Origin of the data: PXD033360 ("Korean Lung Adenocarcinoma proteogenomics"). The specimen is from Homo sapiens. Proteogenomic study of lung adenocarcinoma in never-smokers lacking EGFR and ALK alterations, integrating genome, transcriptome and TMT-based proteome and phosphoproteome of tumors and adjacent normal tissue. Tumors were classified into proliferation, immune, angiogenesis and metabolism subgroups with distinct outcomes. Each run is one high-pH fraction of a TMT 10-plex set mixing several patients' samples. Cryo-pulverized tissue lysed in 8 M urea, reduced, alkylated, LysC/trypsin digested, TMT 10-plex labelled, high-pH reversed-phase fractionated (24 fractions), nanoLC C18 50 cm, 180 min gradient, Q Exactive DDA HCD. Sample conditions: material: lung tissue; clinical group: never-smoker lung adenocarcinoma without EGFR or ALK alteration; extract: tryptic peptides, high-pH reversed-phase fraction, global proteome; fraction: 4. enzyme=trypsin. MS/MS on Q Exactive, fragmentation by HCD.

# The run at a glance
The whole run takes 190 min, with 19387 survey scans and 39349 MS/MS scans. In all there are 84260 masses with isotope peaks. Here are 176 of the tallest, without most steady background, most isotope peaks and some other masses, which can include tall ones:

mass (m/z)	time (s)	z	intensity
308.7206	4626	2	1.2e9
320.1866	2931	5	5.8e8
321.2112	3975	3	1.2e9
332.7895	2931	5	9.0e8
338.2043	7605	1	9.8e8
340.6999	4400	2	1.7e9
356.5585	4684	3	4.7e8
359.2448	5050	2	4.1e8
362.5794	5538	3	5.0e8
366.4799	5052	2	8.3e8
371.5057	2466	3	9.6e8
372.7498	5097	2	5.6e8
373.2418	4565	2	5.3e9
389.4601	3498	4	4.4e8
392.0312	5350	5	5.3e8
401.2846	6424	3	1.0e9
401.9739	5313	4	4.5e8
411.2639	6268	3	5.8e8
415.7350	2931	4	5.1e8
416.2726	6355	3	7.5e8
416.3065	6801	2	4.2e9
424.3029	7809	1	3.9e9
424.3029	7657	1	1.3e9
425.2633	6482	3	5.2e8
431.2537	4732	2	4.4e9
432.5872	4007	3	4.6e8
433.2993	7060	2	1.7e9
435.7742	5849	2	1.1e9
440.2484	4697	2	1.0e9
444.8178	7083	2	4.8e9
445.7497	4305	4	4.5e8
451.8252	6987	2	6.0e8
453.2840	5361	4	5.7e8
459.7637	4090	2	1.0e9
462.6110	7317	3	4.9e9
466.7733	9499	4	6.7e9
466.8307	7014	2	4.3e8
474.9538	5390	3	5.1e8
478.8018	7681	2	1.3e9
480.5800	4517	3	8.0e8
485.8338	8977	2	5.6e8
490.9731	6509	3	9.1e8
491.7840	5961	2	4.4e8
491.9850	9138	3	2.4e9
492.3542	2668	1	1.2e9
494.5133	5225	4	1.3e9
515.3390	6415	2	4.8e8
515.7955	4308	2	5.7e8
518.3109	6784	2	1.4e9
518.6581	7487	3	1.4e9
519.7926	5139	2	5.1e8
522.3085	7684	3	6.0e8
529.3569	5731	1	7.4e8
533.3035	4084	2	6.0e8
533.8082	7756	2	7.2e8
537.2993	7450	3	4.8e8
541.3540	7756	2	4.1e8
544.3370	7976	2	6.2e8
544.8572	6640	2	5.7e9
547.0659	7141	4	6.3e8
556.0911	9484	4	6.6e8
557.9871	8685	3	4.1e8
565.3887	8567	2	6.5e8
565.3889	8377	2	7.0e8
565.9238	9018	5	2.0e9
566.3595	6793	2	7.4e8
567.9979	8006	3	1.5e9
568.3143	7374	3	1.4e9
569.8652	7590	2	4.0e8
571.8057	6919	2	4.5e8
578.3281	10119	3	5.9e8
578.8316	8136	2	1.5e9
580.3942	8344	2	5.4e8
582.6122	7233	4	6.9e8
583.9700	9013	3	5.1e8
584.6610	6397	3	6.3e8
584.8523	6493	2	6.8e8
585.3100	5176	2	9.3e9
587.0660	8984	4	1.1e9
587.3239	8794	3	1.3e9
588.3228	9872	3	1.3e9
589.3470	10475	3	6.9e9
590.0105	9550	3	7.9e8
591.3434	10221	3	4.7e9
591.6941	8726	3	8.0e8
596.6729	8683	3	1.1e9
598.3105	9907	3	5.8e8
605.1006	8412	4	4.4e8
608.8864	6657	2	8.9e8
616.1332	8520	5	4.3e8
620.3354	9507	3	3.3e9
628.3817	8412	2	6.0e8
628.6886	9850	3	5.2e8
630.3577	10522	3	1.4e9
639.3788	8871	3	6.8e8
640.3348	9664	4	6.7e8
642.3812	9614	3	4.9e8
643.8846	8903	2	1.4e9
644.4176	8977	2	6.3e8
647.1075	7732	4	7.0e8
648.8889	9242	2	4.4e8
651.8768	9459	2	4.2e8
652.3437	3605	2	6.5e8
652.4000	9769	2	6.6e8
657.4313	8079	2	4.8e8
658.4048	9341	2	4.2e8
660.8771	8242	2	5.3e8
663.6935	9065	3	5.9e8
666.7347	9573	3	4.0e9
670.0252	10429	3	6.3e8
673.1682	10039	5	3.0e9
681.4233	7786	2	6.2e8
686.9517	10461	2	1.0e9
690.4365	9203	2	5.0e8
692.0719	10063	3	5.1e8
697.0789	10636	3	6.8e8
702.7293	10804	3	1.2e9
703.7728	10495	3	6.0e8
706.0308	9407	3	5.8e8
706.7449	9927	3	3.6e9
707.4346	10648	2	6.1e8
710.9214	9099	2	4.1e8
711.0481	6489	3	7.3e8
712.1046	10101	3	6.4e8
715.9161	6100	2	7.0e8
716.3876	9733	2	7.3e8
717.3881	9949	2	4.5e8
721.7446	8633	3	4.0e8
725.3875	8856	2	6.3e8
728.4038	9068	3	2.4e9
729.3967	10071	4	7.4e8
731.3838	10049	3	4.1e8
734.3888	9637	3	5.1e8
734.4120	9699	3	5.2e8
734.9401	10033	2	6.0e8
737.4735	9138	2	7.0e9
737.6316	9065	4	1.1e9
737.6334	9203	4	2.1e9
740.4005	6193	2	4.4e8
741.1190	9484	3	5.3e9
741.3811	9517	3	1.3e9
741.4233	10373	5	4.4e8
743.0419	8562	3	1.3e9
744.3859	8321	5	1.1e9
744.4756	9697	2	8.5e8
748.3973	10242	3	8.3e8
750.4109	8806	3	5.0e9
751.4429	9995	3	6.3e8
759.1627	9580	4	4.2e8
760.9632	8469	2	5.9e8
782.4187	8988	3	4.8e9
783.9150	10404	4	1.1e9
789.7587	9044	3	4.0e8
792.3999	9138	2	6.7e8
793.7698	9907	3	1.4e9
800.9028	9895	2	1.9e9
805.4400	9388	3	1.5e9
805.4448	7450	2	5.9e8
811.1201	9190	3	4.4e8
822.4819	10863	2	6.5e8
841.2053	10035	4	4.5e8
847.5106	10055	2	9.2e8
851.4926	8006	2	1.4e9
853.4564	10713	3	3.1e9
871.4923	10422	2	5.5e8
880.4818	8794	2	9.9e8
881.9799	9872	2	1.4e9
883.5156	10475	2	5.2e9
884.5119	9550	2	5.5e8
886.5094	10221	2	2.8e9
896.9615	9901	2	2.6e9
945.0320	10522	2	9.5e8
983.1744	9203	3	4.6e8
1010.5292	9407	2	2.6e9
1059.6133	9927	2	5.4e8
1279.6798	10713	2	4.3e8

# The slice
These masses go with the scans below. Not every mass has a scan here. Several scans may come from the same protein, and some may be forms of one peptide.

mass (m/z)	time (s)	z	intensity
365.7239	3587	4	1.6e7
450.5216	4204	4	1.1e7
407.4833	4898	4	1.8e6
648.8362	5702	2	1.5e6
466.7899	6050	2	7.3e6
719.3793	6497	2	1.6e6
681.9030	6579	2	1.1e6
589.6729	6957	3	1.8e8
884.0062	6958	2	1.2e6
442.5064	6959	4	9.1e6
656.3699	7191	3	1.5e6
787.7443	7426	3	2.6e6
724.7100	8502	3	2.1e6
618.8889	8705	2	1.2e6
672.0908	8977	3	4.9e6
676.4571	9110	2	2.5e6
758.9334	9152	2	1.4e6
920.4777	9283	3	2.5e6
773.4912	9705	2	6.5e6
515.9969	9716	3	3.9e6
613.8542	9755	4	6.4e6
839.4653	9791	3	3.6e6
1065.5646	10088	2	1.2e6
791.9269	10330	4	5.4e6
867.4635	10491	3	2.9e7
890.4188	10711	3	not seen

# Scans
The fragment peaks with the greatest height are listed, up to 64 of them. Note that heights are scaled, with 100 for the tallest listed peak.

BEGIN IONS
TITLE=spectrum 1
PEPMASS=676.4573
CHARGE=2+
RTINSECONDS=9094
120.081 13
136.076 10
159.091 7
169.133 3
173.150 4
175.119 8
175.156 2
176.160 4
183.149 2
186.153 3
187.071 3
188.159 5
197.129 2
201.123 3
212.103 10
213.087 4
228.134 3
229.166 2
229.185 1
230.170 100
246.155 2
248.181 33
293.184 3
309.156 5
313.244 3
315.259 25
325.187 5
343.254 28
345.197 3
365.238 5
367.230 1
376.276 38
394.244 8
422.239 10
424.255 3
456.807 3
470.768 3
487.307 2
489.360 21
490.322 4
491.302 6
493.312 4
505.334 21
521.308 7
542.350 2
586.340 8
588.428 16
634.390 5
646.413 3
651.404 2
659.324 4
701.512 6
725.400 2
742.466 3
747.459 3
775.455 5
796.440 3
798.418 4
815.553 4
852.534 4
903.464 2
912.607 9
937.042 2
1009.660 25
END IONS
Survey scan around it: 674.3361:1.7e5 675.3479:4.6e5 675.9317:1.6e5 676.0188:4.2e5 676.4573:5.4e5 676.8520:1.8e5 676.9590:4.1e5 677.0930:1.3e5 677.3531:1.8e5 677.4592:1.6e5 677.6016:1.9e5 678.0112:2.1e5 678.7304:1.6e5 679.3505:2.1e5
Peptide matches:
- [+229.1629]-LPPNIVLK[+229.1629]	99%
Peak labels:
376.276  y1+
489.360  y2+
588.428  y3+
701.512  y4+
815.553  y5+
912.607  y6+
456.807  y6++
1009.660  y7+
505.334  y7++
343.254  b1+
651.404  b4+
747.459  b5-NH3+
315.259  a1+
309.156  int(PPN)
325.187  int(PNI)
422.239  int(PPNI)
424.255  int(PNIV)
521.308  int(PPNIV)
634.390  int(PPNIVL)
230.170  tag ion

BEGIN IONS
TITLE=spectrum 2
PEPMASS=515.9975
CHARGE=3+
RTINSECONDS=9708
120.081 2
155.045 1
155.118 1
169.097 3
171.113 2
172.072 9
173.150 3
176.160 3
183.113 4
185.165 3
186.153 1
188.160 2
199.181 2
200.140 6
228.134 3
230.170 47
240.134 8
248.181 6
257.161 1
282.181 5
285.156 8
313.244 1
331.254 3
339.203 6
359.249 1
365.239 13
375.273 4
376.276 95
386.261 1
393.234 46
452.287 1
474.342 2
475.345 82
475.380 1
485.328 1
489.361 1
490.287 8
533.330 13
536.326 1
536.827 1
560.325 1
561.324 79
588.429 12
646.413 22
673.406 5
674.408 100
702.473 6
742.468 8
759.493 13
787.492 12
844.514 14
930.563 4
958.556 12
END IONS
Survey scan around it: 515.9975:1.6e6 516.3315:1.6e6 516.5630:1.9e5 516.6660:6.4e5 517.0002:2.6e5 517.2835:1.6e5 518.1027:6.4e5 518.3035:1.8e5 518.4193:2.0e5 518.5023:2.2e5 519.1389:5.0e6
Peptide matches:
- [+229.1629]-YPALIGNLVK[+229.1629]	99%
Peak labels:
376.276  y1+
475.345  y2+
588.429  y3+
702.473  y4+
759.493  y5+
393.234  b1+
490.287  b2+
561.324  b3+
674.408  b4+
787.492  b5+
844.514  b6+
958.556  b7+
359.249  y1-NH3+
742.468  y5-NH3+
365.239  a1+
533.330  a3+
646.413  a4+
930.563  a7+
169.097  int(PA)
171.113  int(IG)
172.072  int(GN)
200.140  int(NL-CO)
228.134  int(NL)
282.181  int(PAL)
285.156  int(IGN)
452.287  int(PALIG)
230.170  tag ion

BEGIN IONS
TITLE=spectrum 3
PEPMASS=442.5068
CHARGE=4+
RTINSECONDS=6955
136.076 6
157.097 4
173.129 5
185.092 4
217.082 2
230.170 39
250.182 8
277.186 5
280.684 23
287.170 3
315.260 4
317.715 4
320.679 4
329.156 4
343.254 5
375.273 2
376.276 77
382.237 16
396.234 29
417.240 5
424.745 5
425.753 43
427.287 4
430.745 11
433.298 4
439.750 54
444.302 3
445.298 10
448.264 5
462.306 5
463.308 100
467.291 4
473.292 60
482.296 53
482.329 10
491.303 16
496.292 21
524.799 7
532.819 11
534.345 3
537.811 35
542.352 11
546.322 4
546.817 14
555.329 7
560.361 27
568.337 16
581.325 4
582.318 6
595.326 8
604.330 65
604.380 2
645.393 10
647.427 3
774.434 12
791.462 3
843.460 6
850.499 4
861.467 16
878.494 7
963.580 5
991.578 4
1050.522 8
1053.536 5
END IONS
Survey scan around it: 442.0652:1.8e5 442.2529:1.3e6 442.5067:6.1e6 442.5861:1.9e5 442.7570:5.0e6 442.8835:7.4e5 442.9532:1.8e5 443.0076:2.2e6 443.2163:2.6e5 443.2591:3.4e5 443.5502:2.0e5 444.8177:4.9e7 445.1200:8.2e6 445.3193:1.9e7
Peptide matches:
- [+229.1629]-IRYESLTDPSK[+229.1629]	99%
Peak labels:
376.276  y1+
463.308  y2+
560.361  y3+
280.684  y3++
343.254  b1+
250.182  b2++
791.462  b4+
396.234  b4++
878.494  b5+
439.750  b5++
991.578  b6+
496.292  b6++
546.817  b7++
604.330  b8++
445.298  y2-H2O+
542.352  y3-H2O+
482.329  b2-NH3+
645.393  b3-NH3+
774.434  b4-NH3+
861.467  b5-NH3+
430.745  b5-H2O++
537.811  b7-H2O++
595.326  b8-H2O++
315.260  a1+
850.499  a5+
963.580  a6+
157.097  int(PS-CO)
185.092  int(PS)
217.082  int(ES)
136.076  imm Y
230.170  tag ion

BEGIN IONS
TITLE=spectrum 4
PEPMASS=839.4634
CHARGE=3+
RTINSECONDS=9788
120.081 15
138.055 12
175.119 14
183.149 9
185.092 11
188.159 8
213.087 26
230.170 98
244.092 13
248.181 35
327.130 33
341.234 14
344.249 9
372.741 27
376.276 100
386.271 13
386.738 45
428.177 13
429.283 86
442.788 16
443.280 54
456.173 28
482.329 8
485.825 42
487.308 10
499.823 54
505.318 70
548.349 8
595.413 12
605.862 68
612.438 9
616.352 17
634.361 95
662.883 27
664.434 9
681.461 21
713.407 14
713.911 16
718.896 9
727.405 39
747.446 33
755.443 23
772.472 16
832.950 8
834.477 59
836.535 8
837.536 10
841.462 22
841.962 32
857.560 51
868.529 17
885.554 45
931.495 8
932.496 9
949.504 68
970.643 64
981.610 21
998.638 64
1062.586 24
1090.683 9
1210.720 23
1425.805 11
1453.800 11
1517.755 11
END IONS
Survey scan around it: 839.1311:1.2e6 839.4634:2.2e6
Peptide matches:
- [+229.1629]-RLLC[+57.0215]LLPDNELDSLEEK[+229.1629] as its M+1 isotope	99%
Peak labels:
376.276  y1+
505.318  y2+
634.361  y3+
747.446  y4+
834.477  y5+
949.504  y6+
1062.586  y7+
1517.755  y11+
386.271  b1+
612.438  b3+
772.472  b4+
386.738  b4++
885.554  b5+
443.280  b5++
998.638  b6+
499.823  b6++
548.349  b7++
1210.720  b8+
605.862  b8++
662.883  b9++
1453.800  b10+
727.405  b10++
841.462  b12++
487.308  y2-H2O+
616.352  y3-H2O+
931.495  y6-H2O+
482.329  b2-NH3+
595.413  b3-NH3+
755.443  b4-NH3+
868.529  b5-NH3+
981.610  b6-NH3+
718.896  b10-NH3++
832.950  b12-NH3++
857.560  a5+
970.643  a6+
1425.805  a10+
185.092  int(PD-CO)
213.087  int(PD)
244.092  int(NE)
327.130  int(PDN)
456.173  int(PDNE)
230.170  tag ion
841.962  b12++ iso1
932.496  y6-H2O+ iso1

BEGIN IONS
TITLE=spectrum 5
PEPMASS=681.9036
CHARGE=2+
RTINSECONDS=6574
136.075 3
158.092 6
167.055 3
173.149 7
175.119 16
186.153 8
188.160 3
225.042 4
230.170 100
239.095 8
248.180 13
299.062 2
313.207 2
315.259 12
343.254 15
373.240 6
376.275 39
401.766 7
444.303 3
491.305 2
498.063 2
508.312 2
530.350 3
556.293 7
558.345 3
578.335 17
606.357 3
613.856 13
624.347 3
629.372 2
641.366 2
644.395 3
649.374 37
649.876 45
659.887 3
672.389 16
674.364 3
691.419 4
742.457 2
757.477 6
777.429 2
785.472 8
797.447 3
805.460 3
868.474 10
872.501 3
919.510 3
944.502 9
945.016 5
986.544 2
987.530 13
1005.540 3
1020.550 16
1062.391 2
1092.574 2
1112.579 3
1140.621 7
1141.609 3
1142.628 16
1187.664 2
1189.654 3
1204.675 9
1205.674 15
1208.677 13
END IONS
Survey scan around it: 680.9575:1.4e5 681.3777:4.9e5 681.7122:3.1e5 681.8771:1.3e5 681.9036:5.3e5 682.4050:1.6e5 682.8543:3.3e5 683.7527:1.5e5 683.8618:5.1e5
Peptide matches:
- [+229.1629]-LTNNISDK[+229.1629]	99%
Peak labels:
376.275  y1+
491.305  y2+
578.335  y3+
691.419  y4+
805.460  y5+
919.510  y6+
1020.550  y7+
343.254  b1+
444.303  b2+
558.345  b3+
672.389  b4+
785.472  b5+
872.501  b6+
987.530  b7+
315.259  a1+
530.350  a3+
644.395  a4+
757.477  a5+
230.170  tag ion

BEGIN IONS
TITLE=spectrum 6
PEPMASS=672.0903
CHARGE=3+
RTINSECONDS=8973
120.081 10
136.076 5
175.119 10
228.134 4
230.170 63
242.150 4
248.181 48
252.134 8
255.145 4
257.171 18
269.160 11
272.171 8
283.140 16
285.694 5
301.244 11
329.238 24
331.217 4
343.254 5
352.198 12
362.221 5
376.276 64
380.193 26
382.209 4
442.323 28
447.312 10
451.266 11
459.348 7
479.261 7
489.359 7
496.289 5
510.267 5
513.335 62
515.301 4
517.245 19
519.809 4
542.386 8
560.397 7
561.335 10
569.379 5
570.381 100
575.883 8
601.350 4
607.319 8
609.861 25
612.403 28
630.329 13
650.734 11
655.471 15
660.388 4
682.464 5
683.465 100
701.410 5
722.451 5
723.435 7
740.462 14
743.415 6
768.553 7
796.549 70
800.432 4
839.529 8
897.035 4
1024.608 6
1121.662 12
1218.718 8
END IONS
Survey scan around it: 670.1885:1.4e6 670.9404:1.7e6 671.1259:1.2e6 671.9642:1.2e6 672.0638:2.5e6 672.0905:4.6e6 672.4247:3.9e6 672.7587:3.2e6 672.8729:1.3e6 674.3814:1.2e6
Peptide matches:
- [+229.1629]-VLQLLPPGQVQVHK[+229.1629]	99%
Peak labels:
376.276  y1+
513.335  y2+
257.171  y2++
612.403  y3+
740.462  y4+
839.529  y5+
1024.608  y7+
1121.662  y8+
561.335  y8++
1218.718  y9+
609.861  y9++
329.238  b1+
442.323  b2+
570.381  b3+
683.465  b4+
796.549  b5+
722.451  y4-H2O+
723.435  y4-NH3+
362.221  y4-NH3++
601.350  y9-NH3++
301.244  a1+
542.386  a3+
655.471  a4+
768.553  a5+
228.134  int(QV)
242.150  int(LQ)
252.134  int(PPG)
283.140  int(PGQ)
380.193  int(PPGQ)
382.209  int(PGQV)
479.261  int(PPGQV)
510.267  int(PGQVQ)
607.319  int(PPGQVQ)
230.170  tag ion

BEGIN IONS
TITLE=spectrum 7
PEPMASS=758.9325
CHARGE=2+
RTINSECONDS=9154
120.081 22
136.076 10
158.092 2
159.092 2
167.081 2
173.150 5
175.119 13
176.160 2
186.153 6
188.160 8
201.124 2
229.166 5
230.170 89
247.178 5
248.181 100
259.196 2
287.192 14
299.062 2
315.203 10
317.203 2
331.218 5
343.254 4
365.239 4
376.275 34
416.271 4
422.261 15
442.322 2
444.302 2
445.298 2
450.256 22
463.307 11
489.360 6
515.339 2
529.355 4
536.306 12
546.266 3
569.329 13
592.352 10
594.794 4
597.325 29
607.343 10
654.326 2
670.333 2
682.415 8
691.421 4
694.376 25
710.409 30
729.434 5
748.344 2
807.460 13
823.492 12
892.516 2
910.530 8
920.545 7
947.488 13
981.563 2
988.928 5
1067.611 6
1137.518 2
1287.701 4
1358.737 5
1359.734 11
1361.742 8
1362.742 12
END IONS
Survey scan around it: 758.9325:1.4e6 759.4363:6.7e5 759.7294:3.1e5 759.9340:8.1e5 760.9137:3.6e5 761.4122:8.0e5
Peptide matches:
- [+229.1629]-GYFLISAC[+57.0215]K[+229.1629]	99%
Peak labels:
376.275  y1+
536.306  y2+
607.343  y3+
694.376  y4+
807.460  y5+
920.545  y6+
1067.611  y7+
287.192  b1+
450.256  b2+
597.325  b3+
710.409  b4+
823.492  b5+
910.530  b6+
981.563  b7+
892.516  b6-H2O+
259.196  a1+
422.261  a2+
569.329  a3+
682.415  a4+
201.124  int(IS)
120.081  imm F
136.076  imm Y
230.170  tag ion

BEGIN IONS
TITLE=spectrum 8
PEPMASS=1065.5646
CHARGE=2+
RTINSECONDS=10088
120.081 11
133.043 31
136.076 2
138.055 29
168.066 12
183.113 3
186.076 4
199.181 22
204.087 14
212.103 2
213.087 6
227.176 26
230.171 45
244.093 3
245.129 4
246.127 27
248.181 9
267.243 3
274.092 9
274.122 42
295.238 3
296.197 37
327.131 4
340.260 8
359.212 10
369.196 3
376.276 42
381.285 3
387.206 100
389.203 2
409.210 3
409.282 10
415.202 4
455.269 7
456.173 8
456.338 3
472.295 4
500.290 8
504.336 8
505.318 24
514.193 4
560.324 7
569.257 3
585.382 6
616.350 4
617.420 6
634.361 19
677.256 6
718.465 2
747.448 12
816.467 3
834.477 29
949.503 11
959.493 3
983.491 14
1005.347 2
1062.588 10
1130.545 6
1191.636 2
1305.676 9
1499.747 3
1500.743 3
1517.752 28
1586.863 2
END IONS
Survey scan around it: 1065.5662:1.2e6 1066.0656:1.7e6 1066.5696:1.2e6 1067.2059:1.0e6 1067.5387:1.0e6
Peptide matches:
- LLC[+57.0215]LLPDNELDSLEEK[+229.1629]	99%
Peak labels:
376.276  y1+
505.318  y2+
634.361  y3+
747.448  y4+
834.477  y5+
949.503  y6+
1062.588  y7+
1191.636  y8+
1305.676  y9+
1517.752  y11+
227.176  b2+
387.206  b3+
500.290  b4+
616.350  y3-H2O+
816.467  y5-H2O+
1499.747  y11-H2O+
369.196  b3-H2O+
199.181  a2+
359.212  a3+
472.295  a4+
213.087  int(PD)
244.093  int(NE)
246.127  int(LC[+57.0215]-CO)
274.122  int(LC[+57.0215])
327.131  int(PDN)
456.173  int(PDNE)
569.257  int(PDNEL)
133.043  imm C(cam)
230.171  tag ion
1500.743  y11-H2O+ iso1

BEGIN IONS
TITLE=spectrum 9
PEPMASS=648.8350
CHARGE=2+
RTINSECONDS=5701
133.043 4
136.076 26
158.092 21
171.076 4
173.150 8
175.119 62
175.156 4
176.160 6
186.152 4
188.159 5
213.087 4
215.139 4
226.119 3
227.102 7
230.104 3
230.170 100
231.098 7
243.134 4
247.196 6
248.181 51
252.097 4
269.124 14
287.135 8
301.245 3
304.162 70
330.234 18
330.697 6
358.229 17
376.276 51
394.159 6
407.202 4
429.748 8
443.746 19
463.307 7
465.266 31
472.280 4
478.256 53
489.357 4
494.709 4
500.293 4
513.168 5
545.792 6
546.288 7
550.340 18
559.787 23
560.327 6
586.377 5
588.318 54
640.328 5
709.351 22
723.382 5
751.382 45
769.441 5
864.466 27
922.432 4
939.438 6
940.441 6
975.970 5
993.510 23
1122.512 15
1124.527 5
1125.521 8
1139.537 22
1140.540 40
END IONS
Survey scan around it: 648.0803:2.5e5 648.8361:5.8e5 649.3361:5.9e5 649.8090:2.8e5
Peptide matches:
- [+229.1629]-QTEYLEER	98%
Peak labels:
175.119  y1+
304.162  y2+
546.288  y4+
709.351  y5+
939.438  y7+
358.229  b1+
588.318  b3+
751.382  b4+
864.466  b5+
993.510  b6+
158.092  y1-NH3+
287.135  y2-NH3+
330.234  a1+
560.327  a3+
723.382  a4+
213.087  int(TE-H2O)
215.139  int(LE-CO)
231.098  int(TE)
243.134  int(LE)
394.159  int(TEY)
136.076  imm Y
230.170  tag ion
940.441  y7+ iso1

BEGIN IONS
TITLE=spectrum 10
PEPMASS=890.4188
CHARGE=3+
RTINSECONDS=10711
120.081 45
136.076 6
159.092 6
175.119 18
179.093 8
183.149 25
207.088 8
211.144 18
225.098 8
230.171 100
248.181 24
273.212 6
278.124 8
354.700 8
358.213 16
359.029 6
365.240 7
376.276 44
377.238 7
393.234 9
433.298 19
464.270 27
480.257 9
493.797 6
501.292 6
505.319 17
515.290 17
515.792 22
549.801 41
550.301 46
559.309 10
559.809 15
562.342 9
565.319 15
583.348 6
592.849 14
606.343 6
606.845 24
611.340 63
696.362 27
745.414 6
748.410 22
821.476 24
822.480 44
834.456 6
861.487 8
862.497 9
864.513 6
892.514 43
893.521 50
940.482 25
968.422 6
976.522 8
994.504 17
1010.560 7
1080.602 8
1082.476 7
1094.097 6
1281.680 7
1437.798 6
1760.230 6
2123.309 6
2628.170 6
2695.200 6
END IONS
Peptide matches:
- [+229.1629]-FSTMPFLFC[+57.0215]NINNVC[+57.0215]N[+0.9840]FASR	50%
- [+229.1629]-FSTMPFLFC[+57.0215]NINN[+0.9840]VC[+57.0215]NFASR	35%
Peak labels under the best match:
175.119  y1+
480.257  y4+
968.422  y8+
1082.476  y9+
377.238  b1+
464.270  b2+
565.319  b3+
696.362  b4+
940.482  b6+
120.081  imm F
230.171  tag ion

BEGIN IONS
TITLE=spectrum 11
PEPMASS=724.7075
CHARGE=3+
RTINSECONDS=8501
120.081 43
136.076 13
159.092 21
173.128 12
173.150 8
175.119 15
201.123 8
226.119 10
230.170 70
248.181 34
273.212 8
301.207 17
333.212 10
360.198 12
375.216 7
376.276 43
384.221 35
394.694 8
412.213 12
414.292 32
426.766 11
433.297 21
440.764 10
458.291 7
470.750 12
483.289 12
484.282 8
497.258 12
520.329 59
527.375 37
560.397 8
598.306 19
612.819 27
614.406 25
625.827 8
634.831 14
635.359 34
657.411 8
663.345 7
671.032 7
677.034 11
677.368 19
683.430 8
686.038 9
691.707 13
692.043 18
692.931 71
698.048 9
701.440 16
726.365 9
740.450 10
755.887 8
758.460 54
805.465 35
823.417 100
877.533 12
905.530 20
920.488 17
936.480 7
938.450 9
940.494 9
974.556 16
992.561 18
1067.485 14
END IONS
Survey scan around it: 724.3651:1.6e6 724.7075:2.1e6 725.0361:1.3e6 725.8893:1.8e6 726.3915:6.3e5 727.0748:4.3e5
Peptide matches:
- [+229.1629]-ALLSSGFSLEDPQTHANR	90%
Peak labels:
175.119  y1+
360.198  y3+
497.258  y4+
598.306  y5+
726.365  y6+
823.417  y7+
412.213  y7++
938.450  y8+
1067.485  y9+
301.207  b1+
414.292  b2+
527.375  b3+
614.406  b4+
701.440  b5+
758.460  b6+
905.530  b7+
992.561  b8+
683.430  b5-H2O+
740.450  b6-H2O+
974.556  b8-H2O+
273.212  a1+
877.533  a7+
173.128  int(LS-CO)
201.123  int(LS)
226.119  int(PQ)
120.081  imm F
230.170  tag ion

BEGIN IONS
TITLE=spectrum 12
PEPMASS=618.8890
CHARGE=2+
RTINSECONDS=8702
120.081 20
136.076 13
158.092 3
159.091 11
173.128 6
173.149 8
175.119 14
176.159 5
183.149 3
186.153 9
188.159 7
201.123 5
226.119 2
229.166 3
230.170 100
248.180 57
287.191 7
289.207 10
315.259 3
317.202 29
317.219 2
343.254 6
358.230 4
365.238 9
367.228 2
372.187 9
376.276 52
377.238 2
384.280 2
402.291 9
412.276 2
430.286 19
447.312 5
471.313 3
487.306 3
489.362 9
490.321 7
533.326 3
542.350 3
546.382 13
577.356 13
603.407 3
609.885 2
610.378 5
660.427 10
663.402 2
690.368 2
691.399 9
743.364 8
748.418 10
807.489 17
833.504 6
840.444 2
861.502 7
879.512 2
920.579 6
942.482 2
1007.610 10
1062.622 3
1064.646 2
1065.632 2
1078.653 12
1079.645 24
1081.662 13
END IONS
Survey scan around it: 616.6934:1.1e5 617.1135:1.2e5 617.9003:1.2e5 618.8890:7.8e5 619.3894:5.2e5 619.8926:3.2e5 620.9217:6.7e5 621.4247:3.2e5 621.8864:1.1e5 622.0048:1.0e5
Peptide matches:
- [+229.1629]-SIFNGLK[+229.1629]	99%
Peak labels:
376.276  y1+
489.362  y2+
546.382  y3+
660.427  y4+
807.489  y5+
920.579  y6+
317.202  b1+
430.286  b2+
577.356  b3+
691.399  b4+
748.418  b5+
861.502  b6+
412.276  b2-H2O+
289.207  a1+
402.291  a2+
663.402  a4+
833.504  a6+
609.885  precursor-H2O++
610.378  precursor-NH3++
120.081  imm F
230.170  tag ion

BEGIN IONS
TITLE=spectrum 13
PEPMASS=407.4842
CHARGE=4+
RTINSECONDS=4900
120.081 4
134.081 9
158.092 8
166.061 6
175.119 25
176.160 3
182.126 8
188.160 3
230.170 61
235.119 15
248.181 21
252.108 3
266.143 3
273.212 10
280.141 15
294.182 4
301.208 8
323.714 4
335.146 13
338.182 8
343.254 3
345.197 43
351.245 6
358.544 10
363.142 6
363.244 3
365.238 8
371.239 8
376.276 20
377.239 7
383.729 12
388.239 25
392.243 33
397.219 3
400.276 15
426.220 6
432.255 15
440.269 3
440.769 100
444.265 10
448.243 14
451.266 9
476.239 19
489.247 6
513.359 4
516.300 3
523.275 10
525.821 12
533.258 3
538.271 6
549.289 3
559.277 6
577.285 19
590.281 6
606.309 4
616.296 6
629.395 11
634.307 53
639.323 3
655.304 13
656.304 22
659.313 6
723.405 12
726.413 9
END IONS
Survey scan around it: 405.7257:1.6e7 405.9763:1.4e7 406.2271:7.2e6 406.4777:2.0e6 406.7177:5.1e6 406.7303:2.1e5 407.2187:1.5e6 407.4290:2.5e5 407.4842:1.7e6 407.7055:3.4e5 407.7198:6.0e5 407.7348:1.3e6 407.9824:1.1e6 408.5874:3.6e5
Peptide matches:
- [+229.1629]-DMTGLPHNRK[+229.1629]	99%
Peak labels:
376.276  y1+
323.714  y3++
392.243  y4++
440.769  y5++
294.182  y5+++
525.821  y7++
345.197  b1+
476.239  b2+
577.285  b3+
634.307  b4+
629.395  y3-NH3+
383.729  y4-NH3++
432.255  y5-NH3++
559.277  b3-H2O+
616.296  b4-H2O+
448.243  a2+
549.289  a3+
606.309  a4+
235.119  int(PH)
252.108  int(HN)
230.170  tag ion

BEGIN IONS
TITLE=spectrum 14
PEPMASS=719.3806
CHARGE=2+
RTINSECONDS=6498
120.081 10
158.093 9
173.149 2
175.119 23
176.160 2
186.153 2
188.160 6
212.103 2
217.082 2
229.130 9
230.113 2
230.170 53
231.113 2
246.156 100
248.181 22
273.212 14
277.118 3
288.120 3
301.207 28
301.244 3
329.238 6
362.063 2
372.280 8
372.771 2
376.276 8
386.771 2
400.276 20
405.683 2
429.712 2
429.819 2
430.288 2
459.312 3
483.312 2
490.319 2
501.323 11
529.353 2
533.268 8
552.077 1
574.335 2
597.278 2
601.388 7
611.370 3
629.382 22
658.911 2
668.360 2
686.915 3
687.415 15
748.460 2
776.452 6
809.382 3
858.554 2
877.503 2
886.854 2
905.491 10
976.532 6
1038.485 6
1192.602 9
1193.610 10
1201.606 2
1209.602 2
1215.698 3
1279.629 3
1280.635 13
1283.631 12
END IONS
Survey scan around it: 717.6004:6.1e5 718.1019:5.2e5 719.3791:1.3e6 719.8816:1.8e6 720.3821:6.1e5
Peptide matches:
- [+229.1629]-AVTQFEATDAR	99%
Peak labels:
175.119  y1+
246.156  y2+
533.268  y5+
809.382  y7+
1038.485  y9+
301.207  b1+
400.276  b2+
501.323  b3+
629.382  b4+
776.452  b5+
905.491  b6+
976.532  b7+
1192.602  b9+
158.093  y1-NH3+
229.130  y2-NH3+
483.312  b3-H2O+
611.370  b4-H2O+
273.212  a1+
372.280  a2+
601.388  a4+
748.460  a5+
877.503  a6+
212.103  int(TQ-H2O)
217.082  int(TD)
230.113  int(TQ)
277.118  int(FE)
288.120  int(ATD)
120.081  imm F
230.170  tag ion
1193.610  b9+ iso1

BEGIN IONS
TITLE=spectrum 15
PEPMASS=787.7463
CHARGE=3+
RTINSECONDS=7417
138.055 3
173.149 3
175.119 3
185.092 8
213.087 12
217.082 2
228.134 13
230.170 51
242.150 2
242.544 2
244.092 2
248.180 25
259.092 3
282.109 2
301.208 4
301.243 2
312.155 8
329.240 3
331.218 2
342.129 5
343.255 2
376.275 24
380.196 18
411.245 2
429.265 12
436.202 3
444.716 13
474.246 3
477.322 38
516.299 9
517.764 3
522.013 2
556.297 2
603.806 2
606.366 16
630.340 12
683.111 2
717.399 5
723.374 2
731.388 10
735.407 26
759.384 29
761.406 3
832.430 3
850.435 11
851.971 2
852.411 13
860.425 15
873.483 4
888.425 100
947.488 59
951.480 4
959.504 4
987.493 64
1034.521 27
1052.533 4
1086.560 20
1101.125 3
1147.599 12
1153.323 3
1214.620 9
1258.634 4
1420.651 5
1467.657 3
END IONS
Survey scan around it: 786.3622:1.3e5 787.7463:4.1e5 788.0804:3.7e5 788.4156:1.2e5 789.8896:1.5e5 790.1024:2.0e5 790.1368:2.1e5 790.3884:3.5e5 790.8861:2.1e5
Peptide matches:
- [+229.1629]-AQSNEEVVQLSPDEETK[+229.1629]	99%
Peak labels:
376.275  y1+
477.322  y2+
606.366  y3+
735.407  y4+
850.435  y5+
947.488  y6+
474.246  y6++
1034.521  y7+
517.764  y7++
1147.599  y8+
301.208  b1+
429.265  b2+
516.299  b3+
630.340  b4+
759.384  b5+
888.425  b6+
987.493  b7+
1086.560  b8+
1214.620  b9+
717.399  y4-H2O+
832.430  y5-H2O+
1258.634  y9-NH3+
731.388  a5+
860.425  a6+
959.504  a7+
185.092  int(SP)
213.087  int(PD)
228.134  int(VQ)
242.150  int(QL)
244.092  int(NE)
259.092  int(EE)
342.129  int(PDE)
230.170  tag ion

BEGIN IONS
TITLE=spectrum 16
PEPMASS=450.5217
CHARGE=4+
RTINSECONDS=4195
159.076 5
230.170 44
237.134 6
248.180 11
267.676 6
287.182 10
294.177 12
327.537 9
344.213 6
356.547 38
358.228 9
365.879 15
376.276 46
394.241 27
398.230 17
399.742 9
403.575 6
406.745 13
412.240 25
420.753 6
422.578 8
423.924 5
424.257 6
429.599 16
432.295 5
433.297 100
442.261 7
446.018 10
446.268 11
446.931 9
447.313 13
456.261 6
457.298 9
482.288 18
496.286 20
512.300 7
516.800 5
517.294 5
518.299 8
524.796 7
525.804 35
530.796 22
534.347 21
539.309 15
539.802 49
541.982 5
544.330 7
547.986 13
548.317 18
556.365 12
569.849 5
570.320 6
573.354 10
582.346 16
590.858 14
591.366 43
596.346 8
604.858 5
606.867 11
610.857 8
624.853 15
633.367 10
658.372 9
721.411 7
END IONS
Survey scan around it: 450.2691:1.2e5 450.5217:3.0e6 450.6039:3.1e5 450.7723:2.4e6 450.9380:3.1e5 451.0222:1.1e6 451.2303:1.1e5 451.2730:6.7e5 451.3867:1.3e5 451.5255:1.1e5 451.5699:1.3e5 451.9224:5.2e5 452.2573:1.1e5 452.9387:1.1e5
Peptide matches:
- [+229.1629]-NSRPRPASLGTGK[+229.1629]	99%
Peak labels:
376.276  y1+
433.297  y2+
534.347  y3+
267.676  y3++
591.366  y4+
606.867  y10++
344.213  b1+
294.177  b3++
420.753  b5++
548.317  b8++
365.879  b8+++
604.858  b9++
403.575  b9+++
633.367  b10++
422.578  b10+++
456.261  b11+++
573.354  y4-H2O+
287.182  y4-H2O++
570.320  b3-NH3+
412.240  b5-NH3++
496.286  b7-NH3++
539.309  b8-H2O++
539.802  b8-NH3++
596.346  b9-NH3++
624.853  b10-NH3++
446.018  precursor-H2O++++
446.268  precursor-NH3++++
159.076  int(AS)
230.170  tag ion

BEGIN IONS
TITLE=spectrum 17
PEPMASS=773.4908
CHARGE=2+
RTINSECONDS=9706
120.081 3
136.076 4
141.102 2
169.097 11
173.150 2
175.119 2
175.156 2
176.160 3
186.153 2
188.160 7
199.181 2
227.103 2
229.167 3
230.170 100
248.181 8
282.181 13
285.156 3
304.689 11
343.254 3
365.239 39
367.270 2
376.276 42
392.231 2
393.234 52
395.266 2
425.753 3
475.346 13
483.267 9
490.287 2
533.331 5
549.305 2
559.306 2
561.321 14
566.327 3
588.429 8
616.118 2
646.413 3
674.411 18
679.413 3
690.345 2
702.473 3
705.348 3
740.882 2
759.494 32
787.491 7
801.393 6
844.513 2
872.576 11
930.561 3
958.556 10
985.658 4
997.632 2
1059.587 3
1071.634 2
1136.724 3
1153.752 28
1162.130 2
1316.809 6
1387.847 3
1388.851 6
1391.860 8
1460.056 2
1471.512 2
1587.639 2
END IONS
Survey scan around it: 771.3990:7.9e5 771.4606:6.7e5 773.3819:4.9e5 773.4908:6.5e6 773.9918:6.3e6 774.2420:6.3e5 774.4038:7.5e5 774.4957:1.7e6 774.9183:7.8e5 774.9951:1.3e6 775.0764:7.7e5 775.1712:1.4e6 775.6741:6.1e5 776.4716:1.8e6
Same neutral mass as scan 2, at another charge and at about the same time. Shared peaks include scan 2's b5+, b6+, b7+, y1+, y2+, y3+, y4+ and y5+.
Peptide matches:
- [+229.1629]-YPALIGNLVK[+229.1629]	99%
Peak labels:
376.276  y1+
475.346  y2+
588.429  y3+
702.473  y4+
759.494  y5+
872.576  y6+
985.658  y7+
1153.752  y9+
393.234  b1+
490.287  b2+
561.321  b3+
674.411  b4+
787.491  b5+
844.513  b6+
958.556  b7+
1071.634  b8+
1136.724  y9-NH3+
365.239  a1+
533.331  a3+
646.413  a4+
930.561  a7+
141.102  int(PA-CO)
169.097  int(PA)
282.181  int(PAL)
285.156  int(IGN)
395.266  int(PALI)
566.327  int(PALIGN)
136.076  imm Y
230.170  tag ion

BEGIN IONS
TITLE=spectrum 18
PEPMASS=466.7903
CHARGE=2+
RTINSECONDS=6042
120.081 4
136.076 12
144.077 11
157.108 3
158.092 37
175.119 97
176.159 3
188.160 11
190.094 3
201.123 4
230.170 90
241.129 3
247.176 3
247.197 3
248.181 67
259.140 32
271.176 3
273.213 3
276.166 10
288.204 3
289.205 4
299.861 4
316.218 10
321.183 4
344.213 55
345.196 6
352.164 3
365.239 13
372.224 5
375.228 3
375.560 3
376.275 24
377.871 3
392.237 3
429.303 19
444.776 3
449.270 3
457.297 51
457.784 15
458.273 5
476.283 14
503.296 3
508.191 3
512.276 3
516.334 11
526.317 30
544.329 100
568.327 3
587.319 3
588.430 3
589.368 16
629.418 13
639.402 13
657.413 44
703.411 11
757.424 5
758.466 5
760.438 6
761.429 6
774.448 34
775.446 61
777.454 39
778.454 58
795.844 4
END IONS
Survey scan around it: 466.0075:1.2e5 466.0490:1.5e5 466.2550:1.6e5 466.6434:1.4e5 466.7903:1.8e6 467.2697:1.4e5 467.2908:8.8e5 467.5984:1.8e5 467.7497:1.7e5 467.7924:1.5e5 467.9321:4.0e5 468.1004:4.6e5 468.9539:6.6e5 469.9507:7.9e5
Peptide matches:
- [+229.1629]-GGLTSIR	55%
Peak labels:
175.119  y1+
288.204  y2+
476.283  y4+
589.368  y5+
344.213  b2+
457.297  b3+
758.466  b6+
157.108  y1-H2O+
158.092  y1-NH3+
271.176  y2-NH3+
316.218  a2+
429.303  a3+
457.784  precursor-H2O++
458.273  precursor-NH3++
230.170  tag ion

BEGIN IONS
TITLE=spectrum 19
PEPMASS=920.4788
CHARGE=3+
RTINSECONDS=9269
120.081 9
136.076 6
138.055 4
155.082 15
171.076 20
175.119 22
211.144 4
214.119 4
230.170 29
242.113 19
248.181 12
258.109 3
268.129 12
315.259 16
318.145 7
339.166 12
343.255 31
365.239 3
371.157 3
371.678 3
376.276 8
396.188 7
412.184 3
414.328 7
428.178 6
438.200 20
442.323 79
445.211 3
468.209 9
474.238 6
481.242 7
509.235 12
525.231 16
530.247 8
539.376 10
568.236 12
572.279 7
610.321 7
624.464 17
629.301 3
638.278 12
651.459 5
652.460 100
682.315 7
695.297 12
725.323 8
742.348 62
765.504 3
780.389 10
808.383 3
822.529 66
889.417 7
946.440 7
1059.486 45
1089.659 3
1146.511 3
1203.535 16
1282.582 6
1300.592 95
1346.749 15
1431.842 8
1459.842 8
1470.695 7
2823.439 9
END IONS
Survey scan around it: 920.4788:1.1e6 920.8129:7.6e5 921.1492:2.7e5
Peptide matches:
- [+229.1629]-IVPLP[+15.9949]GPP[+15.9949]GAEGLPGSP[+15.9949]GFP[+15.9949]GPQGDR	70%
Peak labels:
175.119  y1+
572.279  y5+
629.301  y6+
742.348  y7+
371.678  y7++
889.417  y8+
445.211  y8++
946.440  y9+
1059.486  y10+
530.247  y10++
1146.511  y11+
1203.535  y12+
1300.592  y13+
1470.695  y15+
343.255  b1+
442.323  b2+
539.376  b3+
652.460  b4+
765.504  b5+
822.529  b6+
1089.659  b9+
1346.749  b12+
1459.842  b13+
725.323  y7-NH3+
1282.582  y13-H2O+
315.259  a1+
414.328  a2+
624.464  a4+
1431.842  a13+
155.082  int(GP)
171.076  int(P[+15.9949]G)
211.144  int(PL)
242.113  int(P[+15.9949]GA)
258.109  int(GAE)
268.129  int(P[+15.9949]GP)
318.145  int(P[+15.9949]GF)
339.166  int(PP[+15.9949]GA)
371.157  int(P[+15.9949]GAE)
396.188  int(P[+15.9949]GPQ)
412.184  int(PGSP[+15.9949]G)
428.178  int(P[+15.9949]GAEG)
438.200  int(P[+15.9949]GPP[+15.9949]G)
468.209  int(PP[+15.9949]GAE)
509.235  int(P[+15.9949]GPP[+15.9949]GA)
525.231  int(PP[+15.9949]GAEG)
568.236  int(P[+15.9949]GPQGD)
120.081  imm F
230.170  tag ion

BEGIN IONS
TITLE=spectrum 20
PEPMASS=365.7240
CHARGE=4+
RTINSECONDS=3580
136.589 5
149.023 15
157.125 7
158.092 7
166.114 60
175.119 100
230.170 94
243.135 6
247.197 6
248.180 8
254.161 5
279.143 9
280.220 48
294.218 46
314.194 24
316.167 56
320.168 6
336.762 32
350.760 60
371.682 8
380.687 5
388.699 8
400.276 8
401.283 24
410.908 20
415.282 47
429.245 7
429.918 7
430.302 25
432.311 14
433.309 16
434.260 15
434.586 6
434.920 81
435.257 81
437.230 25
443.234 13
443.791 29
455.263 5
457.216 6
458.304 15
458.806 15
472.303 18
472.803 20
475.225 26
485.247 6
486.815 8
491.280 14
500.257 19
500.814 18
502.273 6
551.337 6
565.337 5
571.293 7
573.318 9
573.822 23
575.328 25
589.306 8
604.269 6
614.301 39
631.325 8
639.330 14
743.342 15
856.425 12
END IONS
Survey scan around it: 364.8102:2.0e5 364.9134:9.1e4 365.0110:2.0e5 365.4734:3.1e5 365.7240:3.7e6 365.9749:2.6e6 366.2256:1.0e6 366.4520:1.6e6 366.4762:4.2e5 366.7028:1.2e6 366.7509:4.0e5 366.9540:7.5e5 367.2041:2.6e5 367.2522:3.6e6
Peptide matches:
- [+229.1629]-K[+229.1629]LEGGGERR	99%
Peak labels:
175.119  y1+
166.114  y2++
631.325  y6+
316.167  y6++
380.687  y7++
437.230  y8++
294.218  b1++
350.760  b2++
415.282  b3++
443.791  b4++
472.303  b5++
500.814  b6++
565.337  b7++
158.092  y1-NH3+
314.194  y2-NH3+
443.234  y3-NH3+
500.257  y4-NH3+
279.143  y5-NH3++
614.301  y6-NH3+
743.342  y7-NH3+
371.682  y7-H2O++
856.425  y8-NH3+
243.135  int(LE)
230.170  tag ion
472.803  b5++ iso1

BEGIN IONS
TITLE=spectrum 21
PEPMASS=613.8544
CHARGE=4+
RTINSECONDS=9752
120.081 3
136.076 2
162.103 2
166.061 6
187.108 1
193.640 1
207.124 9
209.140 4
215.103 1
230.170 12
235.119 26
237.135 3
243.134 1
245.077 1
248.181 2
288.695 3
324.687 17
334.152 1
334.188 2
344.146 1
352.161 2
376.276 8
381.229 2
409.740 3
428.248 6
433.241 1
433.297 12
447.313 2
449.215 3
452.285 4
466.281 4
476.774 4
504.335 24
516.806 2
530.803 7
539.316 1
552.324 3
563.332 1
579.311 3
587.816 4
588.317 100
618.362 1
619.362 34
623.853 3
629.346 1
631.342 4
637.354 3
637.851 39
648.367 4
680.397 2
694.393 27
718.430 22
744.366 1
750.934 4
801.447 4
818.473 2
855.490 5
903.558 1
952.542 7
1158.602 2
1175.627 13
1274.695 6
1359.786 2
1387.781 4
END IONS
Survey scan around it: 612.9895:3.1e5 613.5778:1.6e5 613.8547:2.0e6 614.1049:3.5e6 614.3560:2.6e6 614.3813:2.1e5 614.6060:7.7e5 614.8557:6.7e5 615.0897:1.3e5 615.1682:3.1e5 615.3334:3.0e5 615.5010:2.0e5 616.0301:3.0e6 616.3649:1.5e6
Peptide matches:
- [+229.1629]-RFDLGLEDVLIPHVDAGK[+229.1629]	99%
Peak labels:
376.276  y1+
433.297  y2+
504.335  y3+
619.362  y4+
718.430  y5+
855.490  y6+
428.248  y6++
952.542  y7+
476.774  y7++
193.640  b1++
648.367  b3+
324.687  b3++
381.229  b4++
818.473  b5+
409.740  b5++
466.281  b6++
530.803  b7++
1175.627  b8+
588.317  b8++
1274.695  b9+
637.851  b9++
1387.781  b10+
694.393  b10++
750.934  b11++
631.342  b3-NH3+
801.447  b5-NH3+
1158.602  b8-NH3+
579.311  b8-H2O++
1359.786  a10+
187.108  int(DV-CO)
207.124  int(PH-CO)
209.140  int(HV-CO)
215.103  int(DV)
235.119  int(PH)
237.135  int(HV)
243.134  int(LE)
245.077  int(ED)
334.188  int(PHV)
344.146  int(EDV)
352.161  int(HVD)
449.215  int(PHVD)
120.081  imm F
230.170  tag ion

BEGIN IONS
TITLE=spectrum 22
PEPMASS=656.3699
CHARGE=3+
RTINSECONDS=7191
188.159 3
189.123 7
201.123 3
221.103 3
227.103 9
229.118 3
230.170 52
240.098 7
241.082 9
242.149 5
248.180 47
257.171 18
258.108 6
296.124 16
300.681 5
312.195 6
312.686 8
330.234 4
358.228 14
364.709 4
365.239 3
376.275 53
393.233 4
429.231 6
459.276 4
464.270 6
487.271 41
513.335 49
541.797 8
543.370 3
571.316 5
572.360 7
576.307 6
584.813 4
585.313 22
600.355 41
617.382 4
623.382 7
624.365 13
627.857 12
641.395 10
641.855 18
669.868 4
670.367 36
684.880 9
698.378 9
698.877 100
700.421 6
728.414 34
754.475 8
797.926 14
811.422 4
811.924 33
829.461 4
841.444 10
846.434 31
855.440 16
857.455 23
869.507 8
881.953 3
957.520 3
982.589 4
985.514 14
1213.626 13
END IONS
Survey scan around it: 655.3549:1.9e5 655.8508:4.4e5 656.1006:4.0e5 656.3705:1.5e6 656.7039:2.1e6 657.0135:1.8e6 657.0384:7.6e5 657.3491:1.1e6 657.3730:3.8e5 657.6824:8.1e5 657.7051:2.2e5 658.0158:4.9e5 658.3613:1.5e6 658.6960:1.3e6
Peptide matches:
- [+229.1629]-QELQEQLDLQHK[+229.1629]	99%
Peak labels:
376.275  y1+
513.335  y2+
257.171  y2++
641.395  y3+
754.475  y4+
869.507  y5+
982.589  y6+
358.228  b1+
487.271  b2+
600.355  b3+
728.414  b4+
857.455  b5+
985.514  b6+
1213.626  b8+
623.382  y3-H2O+
624.365  y3-NH3+
312.686  y3-NH3++
330.234  a1+
459.276  a2+
572.360  a3+
700.421  a4+
829.461  a5+
957.520  a6+
230.170  tag ion

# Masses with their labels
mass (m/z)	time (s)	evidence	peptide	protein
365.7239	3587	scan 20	[+229.1629]-K[+229.1629]LEGGGERR	H1-10
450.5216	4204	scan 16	[+229.1629]-NSRPRPASLGTGK[+229.1629]	SARG
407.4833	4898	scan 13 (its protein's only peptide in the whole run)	[+229.1629]-DMTGLPHNRK[+229.1629]	AGFG1 (rests on one peptide)
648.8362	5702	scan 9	[+229.1629]-QTEYLEER	HSP90AA1 (or a close relative)
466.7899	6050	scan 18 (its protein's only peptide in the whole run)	[+229.1629]-GGLTSIR (uncertain)	DENND3, if the peptide is right (rests on one peptide)
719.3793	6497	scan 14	[+229.1629]-AVTQFEATDAR	NPEPPS (or a close relative)
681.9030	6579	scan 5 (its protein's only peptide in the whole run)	[+229.1629]-LTNNISDK[+229.1629]	TBX3 (or a close relative) (rests on one peptide)
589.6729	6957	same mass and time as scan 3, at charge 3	[+229.1629]-IRYESLTDPSK[+229.1629]	HSP90AA1 (or a close relative)
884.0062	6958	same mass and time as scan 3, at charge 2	[+229.1629]-IRYESLTDPSK[+229.1629]	HSP90AA1 (or a close relative)
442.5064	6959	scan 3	[+229.1629]-IRYESLTDPSK[+229.1629]	HSP90AA1 (or a close relative)
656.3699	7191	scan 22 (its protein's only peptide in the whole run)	[+229.1629]-QELQEQLDLQHK[+229.1629]	MAD1L1 (rests on one peptide)
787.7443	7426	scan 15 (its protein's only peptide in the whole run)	[+229.1629]-AQSNEEVVQLSPDEETK[+229.1629]	RNASEL (rests on one peptide)
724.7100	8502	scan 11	[+229.1629]-ALLSSGFSLEDPQTHANR	HSP90AA1
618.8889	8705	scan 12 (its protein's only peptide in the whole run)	[+229.1629]-SIFNGLK[+229.1629]	CRPPA (rests on one peptide)
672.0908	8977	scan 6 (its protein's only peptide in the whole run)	[+229.1629]-VLQLLPPGQVQVHK[+229.1629]	TCIRG1 (rests on one peptide)
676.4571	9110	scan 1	[+229.1629]-LPPNIVLK[+229.1629]	SARG
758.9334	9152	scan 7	[+229.1629]-GYFLISAC[+57.0215]K[+229.1629]	STRAP
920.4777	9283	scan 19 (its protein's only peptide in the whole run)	[+229.1629]-IVPLP[+15.9949]GPP[+15.9949]GAEGLPGSP[+15.9949]GFP[+15.9949]GPQGDR (uncertain)	COL4A1, if the peptide is right (rests on one peptide)
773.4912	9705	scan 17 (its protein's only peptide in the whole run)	[+229.1629]-YPALIGNLVK[+229.1629]	MRPL20 (rests on one peptide)
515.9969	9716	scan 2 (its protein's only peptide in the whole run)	[+229.1629]-YPALIGNLVK[+229.1629]	MRPL20 (rests on one peptide)
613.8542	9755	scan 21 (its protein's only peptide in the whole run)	[+229.1629]-RFDLGLEDVLIPHVDAGK[+229.1629]	MAN1A2 (rests on one peptide)
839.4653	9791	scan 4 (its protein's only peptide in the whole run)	[+229.1629]-RLLC[+57.0215]LLPDNELDSLEEK[+229.1629] as its M+1 isotope	LTN1 (rests on one peptide)
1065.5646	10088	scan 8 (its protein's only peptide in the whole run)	LLC[+57.0215]LLPDNELDSLEEK[+229.1629]	LTN1 (rests on one peptide)
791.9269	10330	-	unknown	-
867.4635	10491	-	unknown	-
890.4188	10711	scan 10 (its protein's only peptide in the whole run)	[+229.1629]-FSTMPFLFC[+57.0215]NINNVC[+57.0215]N[+0.9840]FASR (site uncertain)	COL4A1 (rests on one peptide)

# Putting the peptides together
- Scans 1 and 16: 2 peptides of Specifically androgen-regulated gene protein (SARG, Q9BW04). These scans cover residues 301-308 and 525-537 of its 601 residues.
- Scans 3, 9 and 11: 3 peptides of Heat shock protein HSP 90-alpha (HSP90AA1, P07900). These scans cover residues 59-69, 194-201 and 670-687 of its 732 residues. 2 of the peptides could also come from a close relative.
- Scans 4 and 8: 2 peptides of E3 ubiquitin-protein ligase listerin (LTN1, O94822). These scans cover residues 234-250 of its 1766 residues.